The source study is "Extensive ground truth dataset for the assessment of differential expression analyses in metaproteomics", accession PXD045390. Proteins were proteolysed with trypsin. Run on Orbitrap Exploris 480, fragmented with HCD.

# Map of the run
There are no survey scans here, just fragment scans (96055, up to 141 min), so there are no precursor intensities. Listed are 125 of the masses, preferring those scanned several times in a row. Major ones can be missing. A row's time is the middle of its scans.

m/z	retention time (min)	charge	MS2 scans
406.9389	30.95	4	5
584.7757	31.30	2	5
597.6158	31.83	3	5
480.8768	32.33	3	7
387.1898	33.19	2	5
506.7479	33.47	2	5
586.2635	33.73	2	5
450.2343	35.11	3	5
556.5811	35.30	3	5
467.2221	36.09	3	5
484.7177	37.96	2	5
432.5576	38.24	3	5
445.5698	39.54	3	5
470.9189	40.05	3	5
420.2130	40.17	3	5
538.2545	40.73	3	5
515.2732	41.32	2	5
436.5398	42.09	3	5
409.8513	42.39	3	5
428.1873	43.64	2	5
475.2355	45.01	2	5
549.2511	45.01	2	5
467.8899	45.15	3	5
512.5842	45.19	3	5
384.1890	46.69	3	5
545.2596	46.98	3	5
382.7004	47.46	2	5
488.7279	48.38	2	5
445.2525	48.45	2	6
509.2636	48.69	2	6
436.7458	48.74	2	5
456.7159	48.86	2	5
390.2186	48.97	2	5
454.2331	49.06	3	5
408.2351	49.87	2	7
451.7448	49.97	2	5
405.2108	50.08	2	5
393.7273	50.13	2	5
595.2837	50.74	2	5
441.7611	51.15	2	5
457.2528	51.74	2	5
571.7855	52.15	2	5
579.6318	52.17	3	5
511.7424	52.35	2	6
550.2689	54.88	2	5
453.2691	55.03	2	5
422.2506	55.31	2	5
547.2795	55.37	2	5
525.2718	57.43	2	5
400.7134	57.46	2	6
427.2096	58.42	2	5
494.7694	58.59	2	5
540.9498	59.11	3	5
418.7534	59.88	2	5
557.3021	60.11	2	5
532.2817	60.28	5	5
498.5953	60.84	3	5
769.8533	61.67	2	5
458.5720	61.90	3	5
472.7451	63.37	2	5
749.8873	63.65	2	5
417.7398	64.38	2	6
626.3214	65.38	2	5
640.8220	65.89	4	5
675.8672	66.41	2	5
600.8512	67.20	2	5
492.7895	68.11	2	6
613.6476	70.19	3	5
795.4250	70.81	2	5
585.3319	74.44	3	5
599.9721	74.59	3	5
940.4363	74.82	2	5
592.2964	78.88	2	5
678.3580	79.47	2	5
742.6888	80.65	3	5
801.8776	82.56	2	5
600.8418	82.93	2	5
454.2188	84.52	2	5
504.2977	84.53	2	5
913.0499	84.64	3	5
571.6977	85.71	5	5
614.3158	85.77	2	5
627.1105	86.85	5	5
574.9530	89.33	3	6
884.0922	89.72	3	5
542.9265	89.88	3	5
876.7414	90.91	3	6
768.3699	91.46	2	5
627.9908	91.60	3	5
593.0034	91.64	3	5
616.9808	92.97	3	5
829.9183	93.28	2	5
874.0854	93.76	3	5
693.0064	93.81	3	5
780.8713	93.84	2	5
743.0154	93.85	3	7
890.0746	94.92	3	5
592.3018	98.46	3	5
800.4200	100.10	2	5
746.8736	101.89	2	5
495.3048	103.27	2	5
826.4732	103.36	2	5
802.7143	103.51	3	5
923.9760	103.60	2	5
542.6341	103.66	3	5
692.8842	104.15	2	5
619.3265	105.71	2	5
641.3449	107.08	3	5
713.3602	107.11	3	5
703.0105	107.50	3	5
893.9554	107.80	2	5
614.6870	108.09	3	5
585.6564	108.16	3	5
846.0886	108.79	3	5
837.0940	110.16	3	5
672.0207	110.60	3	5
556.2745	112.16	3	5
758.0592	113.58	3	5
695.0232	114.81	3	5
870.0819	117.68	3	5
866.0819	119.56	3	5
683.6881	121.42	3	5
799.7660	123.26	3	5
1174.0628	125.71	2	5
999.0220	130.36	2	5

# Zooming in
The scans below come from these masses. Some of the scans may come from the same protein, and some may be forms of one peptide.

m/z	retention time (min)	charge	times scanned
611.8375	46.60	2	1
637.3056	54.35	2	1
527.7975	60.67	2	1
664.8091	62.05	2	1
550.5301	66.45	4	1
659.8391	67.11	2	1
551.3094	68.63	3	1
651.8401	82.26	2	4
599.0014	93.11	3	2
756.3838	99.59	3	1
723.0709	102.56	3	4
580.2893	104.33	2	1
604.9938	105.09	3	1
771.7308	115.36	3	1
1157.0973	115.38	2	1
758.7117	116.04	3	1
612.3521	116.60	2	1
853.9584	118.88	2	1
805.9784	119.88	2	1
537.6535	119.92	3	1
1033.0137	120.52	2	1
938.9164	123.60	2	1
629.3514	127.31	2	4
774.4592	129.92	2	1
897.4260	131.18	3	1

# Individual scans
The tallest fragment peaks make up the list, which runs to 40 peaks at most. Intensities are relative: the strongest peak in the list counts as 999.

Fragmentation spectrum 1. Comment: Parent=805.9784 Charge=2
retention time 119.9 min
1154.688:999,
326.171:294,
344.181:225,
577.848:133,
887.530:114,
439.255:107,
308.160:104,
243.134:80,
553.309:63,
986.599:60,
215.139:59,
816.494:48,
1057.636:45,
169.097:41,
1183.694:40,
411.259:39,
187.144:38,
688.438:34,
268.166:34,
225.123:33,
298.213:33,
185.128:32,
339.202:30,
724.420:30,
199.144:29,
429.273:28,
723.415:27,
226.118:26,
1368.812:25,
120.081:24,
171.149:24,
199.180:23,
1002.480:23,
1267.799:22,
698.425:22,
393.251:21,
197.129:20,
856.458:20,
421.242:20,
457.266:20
Candidate sequences:
- ELTIPAVAQSLVLTR (confident)
Source protein: Precorrin-4 c(11)-methyltransferase (cobM, Q1M5B0, Rhizobium johnstonii)
Peak identities: 1154.69: y11 | 326.17: b3-H2O | 344.18: b3 | 577.85: y11²⁺ | 887.53: y8 | 439.26: b4-H2O | 243.13: b2 | 986.60: y9 | 215.14: a2 | 816.49: y7 | 1057.64: y10 | 169.10: internal PA | 688.44: y6 | 268.17: internal PAV | 225.12: b2-H2O | 339.20: internal PAVA | 724.42: b7 | 429.27: a4 | 1368.81: y13 | 457.27: b4

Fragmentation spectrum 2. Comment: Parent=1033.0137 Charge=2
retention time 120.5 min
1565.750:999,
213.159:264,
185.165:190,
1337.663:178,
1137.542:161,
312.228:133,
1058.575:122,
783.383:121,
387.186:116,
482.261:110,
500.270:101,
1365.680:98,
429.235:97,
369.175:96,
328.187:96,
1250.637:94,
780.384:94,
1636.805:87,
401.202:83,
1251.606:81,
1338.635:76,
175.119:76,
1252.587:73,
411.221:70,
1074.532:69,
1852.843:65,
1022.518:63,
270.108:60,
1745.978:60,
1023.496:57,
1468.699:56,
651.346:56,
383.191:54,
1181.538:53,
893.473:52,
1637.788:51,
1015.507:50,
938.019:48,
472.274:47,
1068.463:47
Candidate sequences:
- IVDTAPMSLDEIEAEYLR (confident)
Source protein: Precorrin-4 c(11)-methyltransferase (cobM, Q1M5B0, Rhizobium johnstonii)
Peak identities: 1565.75: y13 | 213.16: b2 | 185.17: a2 | 1337.66: y11 | 1137.54: y9 | 783.38: y13²⁺ | 387.19: internal VDTA | 482.26: b5-H2O | 500.27: b5 | 429.24: b4 | 328.19: b3 | 1250.64: y10 | 780.38: y6 | 1636.81: y14 | 175.12: y1 | 411.22: b4-H2O | 1852.84: y16 | 1022.52: y8 | 1468.70: y12 | 651.35: y5 | 893.47: y7 | 472.27: a5

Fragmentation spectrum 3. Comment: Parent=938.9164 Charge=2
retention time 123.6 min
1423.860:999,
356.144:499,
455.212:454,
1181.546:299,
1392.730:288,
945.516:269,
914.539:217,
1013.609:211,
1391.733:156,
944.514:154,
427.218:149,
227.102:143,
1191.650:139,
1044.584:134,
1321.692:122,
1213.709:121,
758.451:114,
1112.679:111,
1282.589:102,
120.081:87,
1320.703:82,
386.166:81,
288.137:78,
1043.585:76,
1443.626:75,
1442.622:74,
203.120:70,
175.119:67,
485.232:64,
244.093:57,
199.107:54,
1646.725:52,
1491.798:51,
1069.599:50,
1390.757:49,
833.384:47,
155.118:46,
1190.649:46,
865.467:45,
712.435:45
Candidate sequences:
- VMGFC[Carbamidomethyl]TPDELEEFFR (probable)
Source protein: ADP/GDP-polyphosphate phosphotransferase (pRL100445, Q1M761, Rhizobium johnstonii)
Peak identities: 1181.55: y9 | 1282.59: y10 | 120.08: imm. F | 288.14: b3 | 1443.63: y11 isotope | 1442.62: y11 | 203.12: a2 | 175.12: y1 | 485.23: y7²⁺ | 1646.73: y13
Another precursor seems to contribute: AADQVAEFVGADIAAALSR, charge 2, m/z 937.98; its peaks: 386.17: b4 | 944.51: y10 | 1043.59: y11 | 1190.65: y12

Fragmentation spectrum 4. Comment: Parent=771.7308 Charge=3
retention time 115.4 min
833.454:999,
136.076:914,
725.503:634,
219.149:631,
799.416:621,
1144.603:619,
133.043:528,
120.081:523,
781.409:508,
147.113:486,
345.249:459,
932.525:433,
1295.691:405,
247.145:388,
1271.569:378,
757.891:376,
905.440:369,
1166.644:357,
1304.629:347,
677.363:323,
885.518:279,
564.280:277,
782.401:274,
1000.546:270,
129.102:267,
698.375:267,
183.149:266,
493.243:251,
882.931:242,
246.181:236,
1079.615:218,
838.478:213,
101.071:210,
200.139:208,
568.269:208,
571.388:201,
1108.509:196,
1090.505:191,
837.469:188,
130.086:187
Candidate sequences:
- QVVEELTPLC[Carbamidomethyl]GSDC[Carbamidomethyl]PVAIVVK (confident)
Source protein: Precorrin-4 c(11)-methyltransferase (cobM, Q1M5B0, Rhizobium johnstonii)
Peak identities: 725.50: y7 | 799.42: b7 | 1144.60: y11 | 133.04: imm. C(cam) | 781.41: b7-H2O | 147.11: y1 | 345.25: y3 | 757.89: y14²⁺ | 1304.63: y12 | 885.52: y8 | 782.40: b7-NH3 | 1000.55: y9 | 129.10: y1-H2O | 698.38: b6 | 246.18: y2 | 101.07: a1 | 200.14: a2 | 568.27: b5-NH3 | 130.09: y1-NH3
Another precursor seems to contribute: SVVYKEEEGSYLVGVLAGMASK, charge 3, m/z 772.73; its peaks: 493.24: y5 | 564.28: y6 | 677.36: y7 | 833.45: y9 | 932.53: y10 | 1108.51: b10 | 1271.57: b11

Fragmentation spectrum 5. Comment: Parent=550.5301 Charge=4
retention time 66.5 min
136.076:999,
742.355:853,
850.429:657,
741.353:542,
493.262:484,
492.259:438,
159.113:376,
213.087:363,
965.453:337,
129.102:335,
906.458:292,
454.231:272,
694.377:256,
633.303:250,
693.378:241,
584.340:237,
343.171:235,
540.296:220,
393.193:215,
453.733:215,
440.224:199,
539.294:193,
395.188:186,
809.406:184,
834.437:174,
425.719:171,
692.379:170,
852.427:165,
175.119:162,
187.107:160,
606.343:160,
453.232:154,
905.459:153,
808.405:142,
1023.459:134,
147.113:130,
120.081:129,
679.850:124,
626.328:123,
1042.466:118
Candidate sequences: no peptide assigned
Seems to contain ions of: RGEPVSDPDSIVSMR, charge 3, m/z 548.94; its peaks: 175.12: y1 | 343.17: b3 | 393.19: y3 | 440.22: b4 | 492.26: y4 | 539.29: b5 | 626.33: b6 | 692.38: y6 | 741.35: b7

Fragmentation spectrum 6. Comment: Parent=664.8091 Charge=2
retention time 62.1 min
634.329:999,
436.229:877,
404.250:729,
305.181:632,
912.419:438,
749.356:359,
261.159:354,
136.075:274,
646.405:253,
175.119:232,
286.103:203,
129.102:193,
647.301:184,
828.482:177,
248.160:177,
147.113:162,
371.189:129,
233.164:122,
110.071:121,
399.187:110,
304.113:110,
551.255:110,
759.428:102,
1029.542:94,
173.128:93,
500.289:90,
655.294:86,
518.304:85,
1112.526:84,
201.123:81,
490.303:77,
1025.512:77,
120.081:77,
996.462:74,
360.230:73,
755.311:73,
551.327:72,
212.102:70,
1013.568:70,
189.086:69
Candidate sequences:
- ESSLYDPAYQR (confident)
Source protein: Precorrin-4 c(11)-methyltransferase (cobM, Q1M5B0, Rhizobium johnstonii)
Peak identities: 634.33: y5 | 912.42: y7 | 749.36: y6 | 136.08: imm. Y | 175.12: y1 | 286.10: b3-H2O | 399.19: b4-H2O | 304.11: b3 | 1112.53: y9 | 1025.51: y8 | 189.09: a2

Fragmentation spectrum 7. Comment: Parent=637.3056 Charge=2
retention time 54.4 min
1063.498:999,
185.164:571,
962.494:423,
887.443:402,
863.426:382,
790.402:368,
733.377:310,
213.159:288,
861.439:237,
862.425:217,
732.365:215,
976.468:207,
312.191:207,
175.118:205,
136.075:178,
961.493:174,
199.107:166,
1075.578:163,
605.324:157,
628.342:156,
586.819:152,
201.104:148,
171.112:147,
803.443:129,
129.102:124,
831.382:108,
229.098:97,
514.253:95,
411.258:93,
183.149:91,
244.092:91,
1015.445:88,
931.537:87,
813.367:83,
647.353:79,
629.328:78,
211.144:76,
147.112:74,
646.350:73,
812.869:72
Candidate sequences:
- ASPMPNDETLAK (likely)
Source protein: Precorrin-4 c(11)-methyltransferase (cobM, Q1M5B0, Rhizobium johnstonii), if the peptide is right
Peak identities: 887.44: y8 | 790.40: y7 | 129.10: y1-H2O | 147.11: y1
Another precursor seems to contribute: TPIVESGGSGAGLK, charge 2, m/z 636.84; its peaks: 199.11: b2 | 312.19: b3 | 411.26: b4 | 646.35: y8 | 862.43: y10 | 961.49: y11

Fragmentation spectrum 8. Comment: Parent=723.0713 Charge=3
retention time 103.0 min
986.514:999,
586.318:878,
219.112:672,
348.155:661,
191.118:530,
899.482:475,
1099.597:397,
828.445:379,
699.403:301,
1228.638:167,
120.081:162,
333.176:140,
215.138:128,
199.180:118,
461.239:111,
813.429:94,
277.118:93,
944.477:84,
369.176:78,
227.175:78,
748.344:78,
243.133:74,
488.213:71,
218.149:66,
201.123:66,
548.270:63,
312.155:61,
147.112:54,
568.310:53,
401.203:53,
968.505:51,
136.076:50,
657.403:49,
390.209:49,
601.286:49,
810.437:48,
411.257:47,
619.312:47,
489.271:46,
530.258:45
Candidate sequences: unassigned
Seems to contain ions of: AFELSAELPGVDAK, charge 2, m/z 723.88; its peaks: 147.11: y1 | 218.15: y2 | 219.11: b2 | 333.18: y3 | 348.16: b3 | 461.24: b4 | 548.27: b5 | 586.32: y6 | 619.31: b6 | 699.40: y7 | 828.45: y8 | 899.48: y9 | 986.51: y10 | 1099.60: y11 | 1228.64: y12

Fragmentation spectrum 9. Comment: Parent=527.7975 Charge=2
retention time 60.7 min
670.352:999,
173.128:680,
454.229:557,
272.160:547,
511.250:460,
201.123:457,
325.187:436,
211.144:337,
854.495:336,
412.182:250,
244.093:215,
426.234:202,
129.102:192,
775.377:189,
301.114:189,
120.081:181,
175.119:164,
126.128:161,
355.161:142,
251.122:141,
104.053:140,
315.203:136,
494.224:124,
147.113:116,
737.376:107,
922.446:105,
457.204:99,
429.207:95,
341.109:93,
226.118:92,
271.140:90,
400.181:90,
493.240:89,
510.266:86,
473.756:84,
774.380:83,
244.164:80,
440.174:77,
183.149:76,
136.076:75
Candidate sequences:
- TVALPAPTER (possible)
Source protein: ADP/GDP-polyphosphate phosphotransferase (pRL100445, Q1M761, Rhizobium johnstonii), if the peptide is right
Peak identities: 670.35: y6 | 173.13: a2 | 272.16: b3 | 201.12: b2 | 175.12: y1 | 244.16: a3

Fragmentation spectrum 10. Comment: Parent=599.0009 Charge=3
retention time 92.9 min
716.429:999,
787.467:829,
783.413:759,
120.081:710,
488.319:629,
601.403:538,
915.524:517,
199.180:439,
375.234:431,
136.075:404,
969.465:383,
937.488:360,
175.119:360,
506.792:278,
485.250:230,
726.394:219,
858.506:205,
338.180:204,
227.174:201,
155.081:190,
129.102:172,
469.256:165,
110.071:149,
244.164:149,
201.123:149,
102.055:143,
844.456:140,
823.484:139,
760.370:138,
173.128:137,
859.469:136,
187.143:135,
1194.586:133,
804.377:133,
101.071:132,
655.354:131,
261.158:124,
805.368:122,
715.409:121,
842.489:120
Candidate sequences:
- TVHFIGAGPGAADLITVR (confident)
Source protein: Precorrin-4 c(11)-methyltransferase (cobM, Q1M5B0, Rhizobium johnstonii)
Peak identities: 716.43: y6 | 787.47: y7 | 783.41: b8 | 120.08: imm. F | 488.32: y4 | 601.40: y5 | 915.52: y9 | 199.18: internal LI-CO | 375.23: y3 | 937.49: b10 | 175.12: y1 | 506.79: y10²⁺ | 485.25: b4 | 726.39: b7 | 858.51: y8 | 338.18: b3 | 227.17: internal LI | 155.08: internal GP | 110.07: imm. H | 201.12: b2 | 173.13: a2 | 1194.59: b13 | 655.35: b6 | 261.16: internal FI

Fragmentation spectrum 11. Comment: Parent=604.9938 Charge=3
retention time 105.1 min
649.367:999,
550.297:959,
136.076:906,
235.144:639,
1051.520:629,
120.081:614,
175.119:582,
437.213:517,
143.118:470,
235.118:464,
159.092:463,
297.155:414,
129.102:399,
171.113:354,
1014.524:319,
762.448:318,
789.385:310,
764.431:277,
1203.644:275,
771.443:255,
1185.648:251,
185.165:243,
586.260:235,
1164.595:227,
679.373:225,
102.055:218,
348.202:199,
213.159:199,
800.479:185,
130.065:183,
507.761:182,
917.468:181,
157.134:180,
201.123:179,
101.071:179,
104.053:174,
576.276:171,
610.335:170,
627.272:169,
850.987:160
Candidate sequences:
- YVPHLPTGGEIVLFDR (probable)
Source protein: ADP/GDP-polyphosphate phosphotransferase (pRL100445, Q1M761, Rhizobium johnstonii)
Peak identities: 649.37: y5 | 550.30: y4 | 136.08: imm. Y | 235.14: a2 | 1051.52: b10 | 120.08: imm. F | 175.12: y1 | 437.21: y3 | 235.12: internal PH | 762.45: y6 | 1203.64: y11 | 185.17: internal IV-CO | 1164.60: b11 | 102.06: imm. E | 348.20: internal PHL | 213.16: internal IV | 610.34: b5

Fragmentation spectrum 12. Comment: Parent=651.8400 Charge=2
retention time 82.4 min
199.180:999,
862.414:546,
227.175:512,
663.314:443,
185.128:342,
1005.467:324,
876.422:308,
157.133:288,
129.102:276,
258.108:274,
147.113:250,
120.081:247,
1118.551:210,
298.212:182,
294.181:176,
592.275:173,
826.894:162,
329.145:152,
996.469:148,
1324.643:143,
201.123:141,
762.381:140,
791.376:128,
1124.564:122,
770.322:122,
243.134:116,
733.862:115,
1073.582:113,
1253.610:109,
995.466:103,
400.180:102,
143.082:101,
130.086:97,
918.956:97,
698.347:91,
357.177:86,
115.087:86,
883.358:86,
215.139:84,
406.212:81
Candidate sequences:
- ALLENVAGEMGAK (confident)
Source protein: ATP synthase gamma chain (atpG, Q1MAZ1, Rhizobium johnstonii)
Peak identities: 663.31: y7 | 185.13: b2 | 1005.47: y10 | 876.42: y9 | 157.13: a2 | 129.10: y1-H2O | 258.11: internal AGE | 147.11: y1 | 1118.55: y11 | 298.21: b3 | 592.28: y6 | 201.12: y2-NH3 | 762.38: y8 | 130.09: y1-NH3 | 357.18: internal LEN | 406.21: y4

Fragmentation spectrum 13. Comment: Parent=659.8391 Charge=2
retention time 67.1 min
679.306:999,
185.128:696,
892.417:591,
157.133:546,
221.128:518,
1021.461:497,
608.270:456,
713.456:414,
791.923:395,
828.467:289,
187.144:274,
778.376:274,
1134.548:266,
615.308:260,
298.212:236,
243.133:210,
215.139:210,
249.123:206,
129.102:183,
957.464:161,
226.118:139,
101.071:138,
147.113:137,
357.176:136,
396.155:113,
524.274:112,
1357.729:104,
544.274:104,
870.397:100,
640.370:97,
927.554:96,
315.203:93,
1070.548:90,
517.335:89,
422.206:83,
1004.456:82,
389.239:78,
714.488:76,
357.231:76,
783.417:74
Compared with scan 12, this peptide measures about 16.00 Da heavier. Recurring here: that scan's b2, b3 and y1. Shifted by that mass: that scan's y4 to 422.21, y6 to 608.27, y7 to 679.31, y8 to 778.38, y9 to 892.42.
Candidate sequences:
- ALLENVAGEM[Oxidation]GAK (confident)
Source protein: ATP synthase gamma chain (atpG, Q1MAZ1, Rhizobium johnstonii)
Peak identities: 679.31: y7 | 185.13: b2 | 892.42: y9 | 157.13: a2 | 1021.46: y10 | 608.27: y6 | 778.38: y8 | 1134.55: y11 | 615.31: y12-H2O²⁺ | 298.21: b3 | 243.13: internal LE | 215.14: internal LE-CO | 129.10: y1-H2O | 957.46: y10-CH4SO | 147.11: y1 | 357.18: internal LEN | 524.27: b5-NH3 | 544.27: y6-CH4SO | 640.37: b6 | 1070.55: y11-CH4SO | 422.21: y4
Another precursor seems to contribute: TFM[Oxidation]PQSQNTVDPVKLEK, charge 3, m/z 660.00; its peaks: 249.12: b2 | 389.24: y3 | 517.34: y4 | 713.46: y6 | 927.55: y8 | 1357.73: y12

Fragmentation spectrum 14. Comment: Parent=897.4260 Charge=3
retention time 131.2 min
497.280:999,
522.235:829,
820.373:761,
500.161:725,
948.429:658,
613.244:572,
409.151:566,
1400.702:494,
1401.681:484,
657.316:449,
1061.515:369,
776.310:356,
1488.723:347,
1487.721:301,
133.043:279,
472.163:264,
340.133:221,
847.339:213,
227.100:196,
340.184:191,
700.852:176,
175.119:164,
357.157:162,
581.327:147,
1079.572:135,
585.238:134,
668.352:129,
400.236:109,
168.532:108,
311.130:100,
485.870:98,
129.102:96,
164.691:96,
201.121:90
Candidate sequences:
- C[Pyro-carbamidomethyl]PVC[Carbamidomethyl]LYAGSIVSPELLQYC[Carbamidomethyl]PPGAR (likely)
Source protein: Precorrin-4 c(11)-methyltransferase (cobM, Q1M5B0, Rhizobium johnstonii), if the peptide is right
Peak identities: 497.28: y5 | 820.37: y7 | 500.16: b4 | 948.43: y8 | 613.24: b5 | 1400.70: y12 | 657.32: y6 | 1061.52: y9 | 776.31: b6 | 1488.72: y13 isotope | 1487.72: y13 | 133.04: imm. C(cam) | 472.16: a4 | 340.13: b3 | 847.34: b7 | 227.10: internal PE | 340.18: internal PEL | 700.85: y12²⁺ | 175.12: y1 | 357.16: internal PVC[Carbamidomethyl] | 581.33: internal PELLQ | 400.24: y4 | 201.12: internal SI

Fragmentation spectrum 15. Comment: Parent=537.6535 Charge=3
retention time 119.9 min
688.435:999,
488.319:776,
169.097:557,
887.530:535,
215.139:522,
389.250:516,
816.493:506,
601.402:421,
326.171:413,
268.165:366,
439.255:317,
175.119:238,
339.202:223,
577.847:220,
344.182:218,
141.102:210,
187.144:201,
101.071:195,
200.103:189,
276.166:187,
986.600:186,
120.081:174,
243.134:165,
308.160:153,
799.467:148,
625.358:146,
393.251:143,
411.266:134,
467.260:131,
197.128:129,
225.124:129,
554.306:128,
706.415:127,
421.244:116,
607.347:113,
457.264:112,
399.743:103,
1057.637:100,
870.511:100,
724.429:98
Same neutral mass as scan 1, in a different charge state and at about the same time. Recurring here: that scan's b4, b7, y6, y7, y8, y9, y10 and y11²⁺.
Candidate sequences:
- ELTIPAVAQSLVLTR (confident)
Source protein: Precorrin-4 c(11)-methyltransferase (cobM, Q1M5B0, Rhizobium johnstonii)
Peak identities: 688.44: y6 | 488.32: y4 | 169.10: internal PA | 887.53: y8 | 215.14: a2 | 389.25: y3 | 816.49: y7 | 601.40: y5 | 326.17: b3-H2O | 268.17: internal PAV | 439.26: b4-H2O | 175.12: y1 | 339.20: internal PAVA | 577.85: y11²⁺ | 344.18: b3 | 141.10: internal PA-CO | 101.07: imm. Q | 200.10: internal AQ | 276.17: y2 | 986.60: y9 | 243.13: b2 | 799.47: y7-NH3 | 625.36: b6 | 467.26: internal PAVAQ | 225.12: b2-H2O | 706.42: b7-H2O | 607.35: b6-H2O | 457.26: b4 | 399.74: y7-H2O²⁺ | 1057.64: y10 | 870.51: y8-NH3 | 724.43: b7

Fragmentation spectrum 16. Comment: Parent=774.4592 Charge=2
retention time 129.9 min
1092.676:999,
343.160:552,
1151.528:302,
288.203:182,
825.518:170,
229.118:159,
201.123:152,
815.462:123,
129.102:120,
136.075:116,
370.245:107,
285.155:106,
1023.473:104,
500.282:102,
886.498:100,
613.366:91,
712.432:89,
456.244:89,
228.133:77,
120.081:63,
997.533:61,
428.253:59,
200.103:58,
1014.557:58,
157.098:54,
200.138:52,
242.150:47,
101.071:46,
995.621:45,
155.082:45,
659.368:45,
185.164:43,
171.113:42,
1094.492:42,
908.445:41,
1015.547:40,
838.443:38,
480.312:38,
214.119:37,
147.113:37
Candidate sequences:
- DLNLPGILVLPDLR (confident)
Source protein: BioF2-like acetyltransferase domain-containing protein (RL4300, Q1MB95, Rhizobium johnstonii)
Peak identities: 1092.68: y10 | 343.16: b3 | 288.20: y2 | 825.52: y7 | 229.12: b2 | 201.12: a2 | 500.28: y4 | 613.37: y5 | 712.43: y6 | 456.24: b4 | 995.62: y9 | 155.08: internal PG | 171.11: internal GI
Another precursor seems to contribute: AGVGIGADDAAYAAAGAK, charge 2, m/z 774.89; its peaks: 147.11: y1 | 228.13: b3 | 285.16: b4 | 908.45: y10 | 1023.47: y11 | 1151.53: y13

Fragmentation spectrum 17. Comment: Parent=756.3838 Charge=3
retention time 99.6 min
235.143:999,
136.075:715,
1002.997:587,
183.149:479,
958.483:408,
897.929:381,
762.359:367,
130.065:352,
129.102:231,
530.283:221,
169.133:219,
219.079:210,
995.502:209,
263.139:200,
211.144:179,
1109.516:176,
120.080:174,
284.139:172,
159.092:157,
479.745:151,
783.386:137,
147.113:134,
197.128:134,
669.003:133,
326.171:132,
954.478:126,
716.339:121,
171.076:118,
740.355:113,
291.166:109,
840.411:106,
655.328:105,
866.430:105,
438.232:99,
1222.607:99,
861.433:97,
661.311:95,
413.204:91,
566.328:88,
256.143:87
Candidate sequences:
- YVPIDSLEQLNENADKFSGK (probable)
Source protein: Substrate-binding component of ABC transporter (qatX4, Q1M3T4, Rhizobium johnstonii)
Peak identities: 235.14: a2 | 136.08: imm. Y | 1003.00: y18²⁺ | 183.15: internal PI-CO | 897.93: y16²⁺ | 129.10: y1-H2O | 169.13: internal VP-CO | 263.14: b2 | 211.14: internal PI | 1109.52: y10 | 120.08: imm. F | 147.11: y1 | 197.13: internal VP | 669.00: y18³⁺ | 326.17: internal PID | 954.48: y17²⁺ | 740.36: y13²⁺ | 291.17: y3 | 840.41: y15²⁺ | 655.33: internal PIDSLE | 866.43: y8 | 438.23: y4 | 1222.61: y11 | 413.20: internal PIDS | 566.33: y5
Another precursor seems to contribute: DMPWNDGKDKNYNVPWTPVTADNVDK, charge 4, m/z 755.60; its peaks: 661.31: y6 | 762.36: y7 | 861.43: y8 | 958.48: y9

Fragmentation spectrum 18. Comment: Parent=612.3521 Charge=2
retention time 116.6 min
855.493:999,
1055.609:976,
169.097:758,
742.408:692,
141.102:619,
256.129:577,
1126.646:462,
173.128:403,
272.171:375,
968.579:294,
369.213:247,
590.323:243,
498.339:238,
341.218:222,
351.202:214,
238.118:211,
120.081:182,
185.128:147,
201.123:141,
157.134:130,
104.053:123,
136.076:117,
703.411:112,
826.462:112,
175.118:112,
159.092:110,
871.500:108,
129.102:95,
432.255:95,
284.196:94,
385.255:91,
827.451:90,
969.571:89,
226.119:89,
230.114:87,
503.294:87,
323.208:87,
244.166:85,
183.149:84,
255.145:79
Candidate sequences:
- PASILEDLIPR (confident)
Source protein: ATP synthase gamma chain (atpG, Q1MAZ1, Rhizobium johnstonii)
Peak identities: 855.49: y7 | 1055.61: y9 | 169.10: b2 | 742.41: y6 | 141.10: a2 | 256.13: b3 | 1126.65: y10 | 173.13: internal SI-CO | 272.17: y2 | 968.58: y8 | 369.21: b4 | 498.34: y4 | 341.22: a4 | 351.20: b4-H2O | 238.12: b3-H2O | 201.12: internal SI | 175.12: y1 | 385.26: y3 | 255.15: y2-NH3

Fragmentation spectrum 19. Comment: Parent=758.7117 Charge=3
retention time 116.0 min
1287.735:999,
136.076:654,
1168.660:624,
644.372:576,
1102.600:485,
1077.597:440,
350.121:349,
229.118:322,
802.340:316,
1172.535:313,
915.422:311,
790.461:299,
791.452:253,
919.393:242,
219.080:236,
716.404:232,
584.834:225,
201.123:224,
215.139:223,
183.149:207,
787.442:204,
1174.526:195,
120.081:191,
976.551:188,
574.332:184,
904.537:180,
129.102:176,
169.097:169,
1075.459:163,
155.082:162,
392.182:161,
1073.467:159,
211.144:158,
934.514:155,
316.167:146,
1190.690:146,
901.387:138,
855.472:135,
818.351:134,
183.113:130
Candidate sequences:
- HGIDYTMTPGVPAFAAAASALGR (probable)
Source protein: Precorrin-4 c(11)-methyltransferase (cobM, Q1M5B0, Rhizobium johnstonii)
Peak identities: 136.08: imm. Y | 1102.60: y12 | 1172.54: b11 | 919.39: b8 | 716.40: y8 | 787.44: y9 | 120.08: imm. F | 574.33: y6 | 392.18: internal IDY | 1073.47: b10 | 934.51: y10 | 316.17: internal PAF | 901.39: b8-H2O | 818.35: b7

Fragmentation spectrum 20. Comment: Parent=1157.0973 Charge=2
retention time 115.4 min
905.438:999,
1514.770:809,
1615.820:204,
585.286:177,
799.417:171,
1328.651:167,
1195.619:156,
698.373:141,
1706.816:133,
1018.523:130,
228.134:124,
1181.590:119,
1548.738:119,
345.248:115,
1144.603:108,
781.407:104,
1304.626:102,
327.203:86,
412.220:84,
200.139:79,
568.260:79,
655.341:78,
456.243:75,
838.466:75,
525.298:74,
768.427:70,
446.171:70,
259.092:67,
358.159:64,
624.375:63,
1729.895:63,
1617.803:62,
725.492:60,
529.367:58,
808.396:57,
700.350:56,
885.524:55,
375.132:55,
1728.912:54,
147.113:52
The same neutral mass as scan 4, in a different charge state and at about the same time. Recurring here: that scan's b6, b7, y1, y3, y7, y8, y11 and y12.
Candidate sequences:
- QVVEELTPLC[Carbamidomethyl]GSDC[Carbamidomethyl]PVAIVVK (confident)
Source protein: Precorrin-4 c(11)-methyltransferase (cobM, Q1M5B0, Rhizobium johnstonii)
Peak identities: 1514.77: y14 | 1615.82: y15 | 585.29: b5 | 799.42: b7 | 698.37: b6 | 228.13: b2 | 345.25: y3 | 1144.60: y11 | 781.41: b7-H2O | 1304.63: y12 | 327.20: b3 | 200.14: a2 | 568.26: b5-NH3 | 456.24: b4 | 259.09: internal EE | 358.16: internal VEE | 725.49: y7 | 529.37: y5 | 700.35: y13-H2O²⁺ | 885.52: y8 | 1728.91: y16 | 147.11: y1
Another precursor seems to contribute: VC[Carbamidomethyl]DAYGTGYFYIPGTETC[Carbamidomethyl]LK, charge 2, m/z 1158.02; its peaks: 375.13: b3 | 446.17: b4 | 905.44: y8 | 1018.52: y9 | 1181.59: y10 | 1328.65: y11 | 1548.74: y13 | 1706.82: y15

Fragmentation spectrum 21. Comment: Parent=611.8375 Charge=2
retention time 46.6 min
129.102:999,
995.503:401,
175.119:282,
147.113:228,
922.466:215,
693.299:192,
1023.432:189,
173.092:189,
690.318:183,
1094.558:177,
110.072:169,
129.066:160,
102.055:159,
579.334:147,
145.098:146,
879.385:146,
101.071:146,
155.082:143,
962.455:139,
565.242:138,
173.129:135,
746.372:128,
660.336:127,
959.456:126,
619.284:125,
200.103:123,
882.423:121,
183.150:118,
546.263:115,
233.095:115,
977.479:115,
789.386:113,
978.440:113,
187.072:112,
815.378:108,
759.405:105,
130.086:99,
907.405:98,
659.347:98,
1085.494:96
Candidate sequences:
- KVLEDAGYTVK (confident)
Source protein: Substrate-binding component of ABC transporter (qatX4, Q1M3T4, Rhizobium johnstonii)
Peak identities: 129.10: y1-H2O | 995.50: y9 | 147.11: y1 | 1094.56: y10 | 102.06: imm. E | 882.42: y8 | 977.48: b9 | 130.09: y1-NH3

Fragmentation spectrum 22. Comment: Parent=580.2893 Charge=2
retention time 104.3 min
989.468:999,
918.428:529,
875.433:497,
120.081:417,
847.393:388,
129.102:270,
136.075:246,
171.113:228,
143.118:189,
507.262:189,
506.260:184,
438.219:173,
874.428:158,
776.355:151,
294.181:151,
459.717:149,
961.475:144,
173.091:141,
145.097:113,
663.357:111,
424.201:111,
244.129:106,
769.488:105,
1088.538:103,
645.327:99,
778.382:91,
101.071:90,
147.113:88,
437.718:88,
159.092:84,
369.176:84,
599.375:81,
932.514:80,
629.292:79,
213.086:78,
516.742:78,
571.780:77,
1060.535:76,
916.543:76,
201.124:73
Candidate sequences:
- AVASGEGLAGGDR (possible)
Source protein: Protein kinase domain-containing protein (CHLRE_03g164900v5, A0A2K3DWM7, Chlamydomonas reinhardtii), if the peptide is right
Peak identities: 989.47: y11 | 918.43: y10 | 171.11: b2 | 143.12: a2 | 459.72: y10²⁺ | 1088.54: y12 | 645.33: y7 | 571.78: precursor-NH3²⁺

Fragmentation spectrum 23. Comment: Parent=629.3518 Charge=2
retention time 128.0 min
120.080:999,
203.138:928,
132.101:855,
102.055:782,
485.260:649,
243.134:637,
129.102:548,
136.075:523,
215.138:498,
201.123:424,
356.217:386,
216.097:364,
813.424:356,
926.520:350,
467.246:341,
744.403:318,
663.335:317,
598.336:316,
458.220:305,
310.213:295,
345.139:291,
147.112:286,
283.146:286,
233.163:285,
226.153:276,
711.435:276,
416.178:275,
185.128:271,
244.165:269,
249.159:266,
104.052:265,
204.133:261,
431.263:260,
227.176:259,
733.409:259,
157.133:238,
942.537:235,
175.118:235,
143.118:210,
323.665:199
Candidate sequences:
- ELIEIISGAEAL (confident)
Source protein: ATP synthase gamma chain (atpG, Q1MAZ1, Rhizobium johnstonii)
Peak identities: 203.14: y2 | 132.10: y1 | 102.06: a1 | 485.26: b4 | 243.13: b2 | 215.14: a2 | 356.22: b3 | 216.10: internal SGA | 926.52: b9 | 467.25: b4-H2O | 598.34: b5 | 345.14: internal SGAE | 711.44: b6 | 185.13: y2-H2O

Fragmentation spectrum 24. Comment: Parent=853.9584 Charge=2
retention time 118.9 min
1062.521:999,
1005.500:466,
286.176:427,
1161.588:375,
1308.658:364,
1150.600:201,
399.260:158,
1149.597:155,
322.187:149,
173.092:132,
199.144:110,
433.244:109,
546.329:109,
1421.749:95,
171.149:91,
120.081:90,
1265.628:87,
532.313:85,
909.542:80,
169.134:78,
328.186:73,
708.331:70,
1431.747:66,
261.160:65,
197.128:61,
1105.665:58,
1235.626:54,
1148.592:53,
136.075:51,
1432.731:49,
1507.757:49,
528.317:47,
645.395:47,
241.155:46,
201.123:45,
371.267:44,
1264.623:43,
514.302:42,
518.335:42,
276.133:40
Candidate sequences:
- TAIIFVGPSLAAEDFR (confident)
Source protein: Precorrin-4 c(11)-methyltransferase (cobM, Q1M5B0, Rhizobium johnstonii)
Peak identities: 1062.52: y10 | 1005.50: y9 | 286.18: b3 | 1161.59: y11 | 1308.66: y12 | 399.26: b4 | 322.19: y2 | 173.09: b2 | 546.33: b5 | 1421.75: y13 | 120.08: imm. F | 708.33: y6 | 261.16: internal IF | 528.32: b5-H2O | 645.40: b6 | 201.12: internal SL | 371.27: a4 | 518.34: a5

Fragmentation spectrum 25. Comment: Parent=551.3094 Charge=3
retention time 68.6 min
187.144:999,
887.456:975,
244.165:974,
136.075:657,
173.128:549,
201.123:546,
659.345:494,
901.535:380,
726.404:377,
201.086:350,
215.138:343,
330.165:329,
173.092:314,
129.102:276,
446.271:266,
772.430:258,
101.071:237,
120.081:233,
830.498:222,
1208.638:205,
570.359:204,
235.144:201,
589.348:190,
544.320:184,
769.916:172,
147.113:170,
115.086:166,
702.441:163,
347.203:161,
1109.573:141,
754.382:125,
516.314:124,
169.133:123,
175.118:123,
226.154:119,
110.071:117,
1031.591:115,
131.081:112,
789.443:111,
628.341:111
Candidate sequences:
- ISPVSHGLYQGVAVPK (probable)
Source protein: Substrate-binding component of ABC transporter (qatX4, Q1M3T4, Rhizobium johnstonii)
Peak identities: 244.17: y2 | 136.08: imm. Y | 173.13: a2 | 201.12: b2 | 726.40: y14²⁺ | 129.10: y1-H2O | 101.07: imm. Q | 570.36: y6 | 769.92: y15²⁺ | 147.11: y1 | 226.15: y2-H2O | 110.07: imm. H | 1031.59: y10 | 628.34: y12²⁺
Another precursor seems to contribute: TLDIDAVQAR, charge 2, m/z 551.30; its peaks: 175.12: y1 | 215.14: b2 | 330.17: b3 | 544.32: y5 | 659.35: y6 | 772.43: y7 | 887.46: y8

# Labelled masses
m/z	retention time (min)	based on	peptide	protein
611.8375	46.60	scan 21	KVLEDAGYTVK	qatX4
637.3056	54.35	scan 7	ASPMPNDETLAK (uncertain)	cobM, if the peptide is right
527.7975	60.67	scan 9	TVALPAPTER (only a guess)	ADP/GDP-polyphosphate phosphotransferase (Q1M761), if the peptide is right
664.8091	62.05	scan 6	ESSLYDPAYQR	cobM
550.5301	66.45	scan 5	unknown	-
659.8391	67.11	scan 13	ALLENVAGEM[Oxidation]GAK	atpG
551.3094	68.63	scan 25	ISPVSHGLYQGVAVPK	qatX4
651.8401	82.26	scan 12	ALLENVAGEMGAK	atpG
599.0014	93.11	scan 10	TVHFIGAGPGAADLITVR	cobM
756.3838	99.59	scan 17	YVPIDSLEQLNENADKFSGK	qatX4
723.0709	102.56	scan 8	unknown	-
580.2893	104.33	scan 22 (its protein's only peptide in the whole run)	AVASGEGLAGGDR (uncertain)	Protein kinase domain-containing protein (A0A2K3DWM7), if the peptide is right (rests on one peptide)
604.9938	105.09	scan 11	YVPHLPTGGEIVLFDR	ADP/GDP-polyphosphate phosphotransferase (Q1M761)
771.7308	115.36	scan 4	QVVEELTPLC[Carbamidomethyl]GSDC[Carbamidomethyl]PVAIVVK	cobM
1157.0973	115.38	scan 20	QVVEELTPLC[Carbamidomethyl]GSDC[Carbamidomethyl]PVAIVVK	cobM
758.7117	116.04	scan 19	HGIDYTMTPGVPAFAAAASALGR	cobM
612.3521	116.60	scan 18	PASILEDLIPR	atpG
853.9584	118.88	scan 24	TAIIFVGPSLAAEDFR	cobM
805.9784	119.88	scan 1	ELTIPAVAQSLVLTR	cobM
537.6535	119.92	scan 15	ELTIPAVAQSLVLTR	cobM
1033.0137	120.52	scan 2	IVDTAPMSLDEIEAEYLR	cobM
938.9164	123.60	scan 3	VMGFC[Carbamidomethyl]TPDELEEFFR	ADP/GDP-polyphosphate phosphotransferase (Q1M761)
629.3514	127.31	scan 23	ELIEIISGAEAL	atpG
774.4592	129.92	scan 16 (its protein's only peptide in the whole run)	DLNLPGILVLPDLR	BioF2-like acetyltransferase domain-containing protein (Q1MB95) (rests on one peptide)
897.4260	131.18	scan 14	C[Pyro-carbamidomethyl]PVC[Carbamidomethyl]LYAGSIVSPELLQYC[Carbamidomethyl]PPGAR (uncertain)	cobM, if the peptide is right

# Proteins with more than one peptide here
- Scans 1, 2, 4, 6, 10, 15, 19, 20 and 24: 7 peptides of Precorrin-4 c(11)-methyltransferase (cobM, Q1M5B0, Rhizobium johnstonii). These scans cover residues 2-19, 51-68, 100-137, 172-192 and 220-246 of its 252 residues. Scans 7 and 14 may belong here too.
- Scans 3 and 11: 2 peptides of ADP/GDP-polyphosphate phosphotransferase (pRL100445, Q1M761, Rhizobium johnstonii). These scans cover residues 128-143 and 154-168 of its 304 residues. Scan 9 may belong here too.
- Scans 12, 13, 18 and 23: 3 peptides of ATP synthase gamma chain (atpG, Q1MAZ1, Rhizobium johnstonii). These scans cover residues 219-229, 238-250 and 283-294 of its 294 residues.
- Scans 17, 21 and 25: 3 peptides of Substrate-binding component of ABC transporter (qatX4, Q1M3T4, Rhizobium johnstonii). These scans cover residues 47-57 and 101-136 of its 283 residues.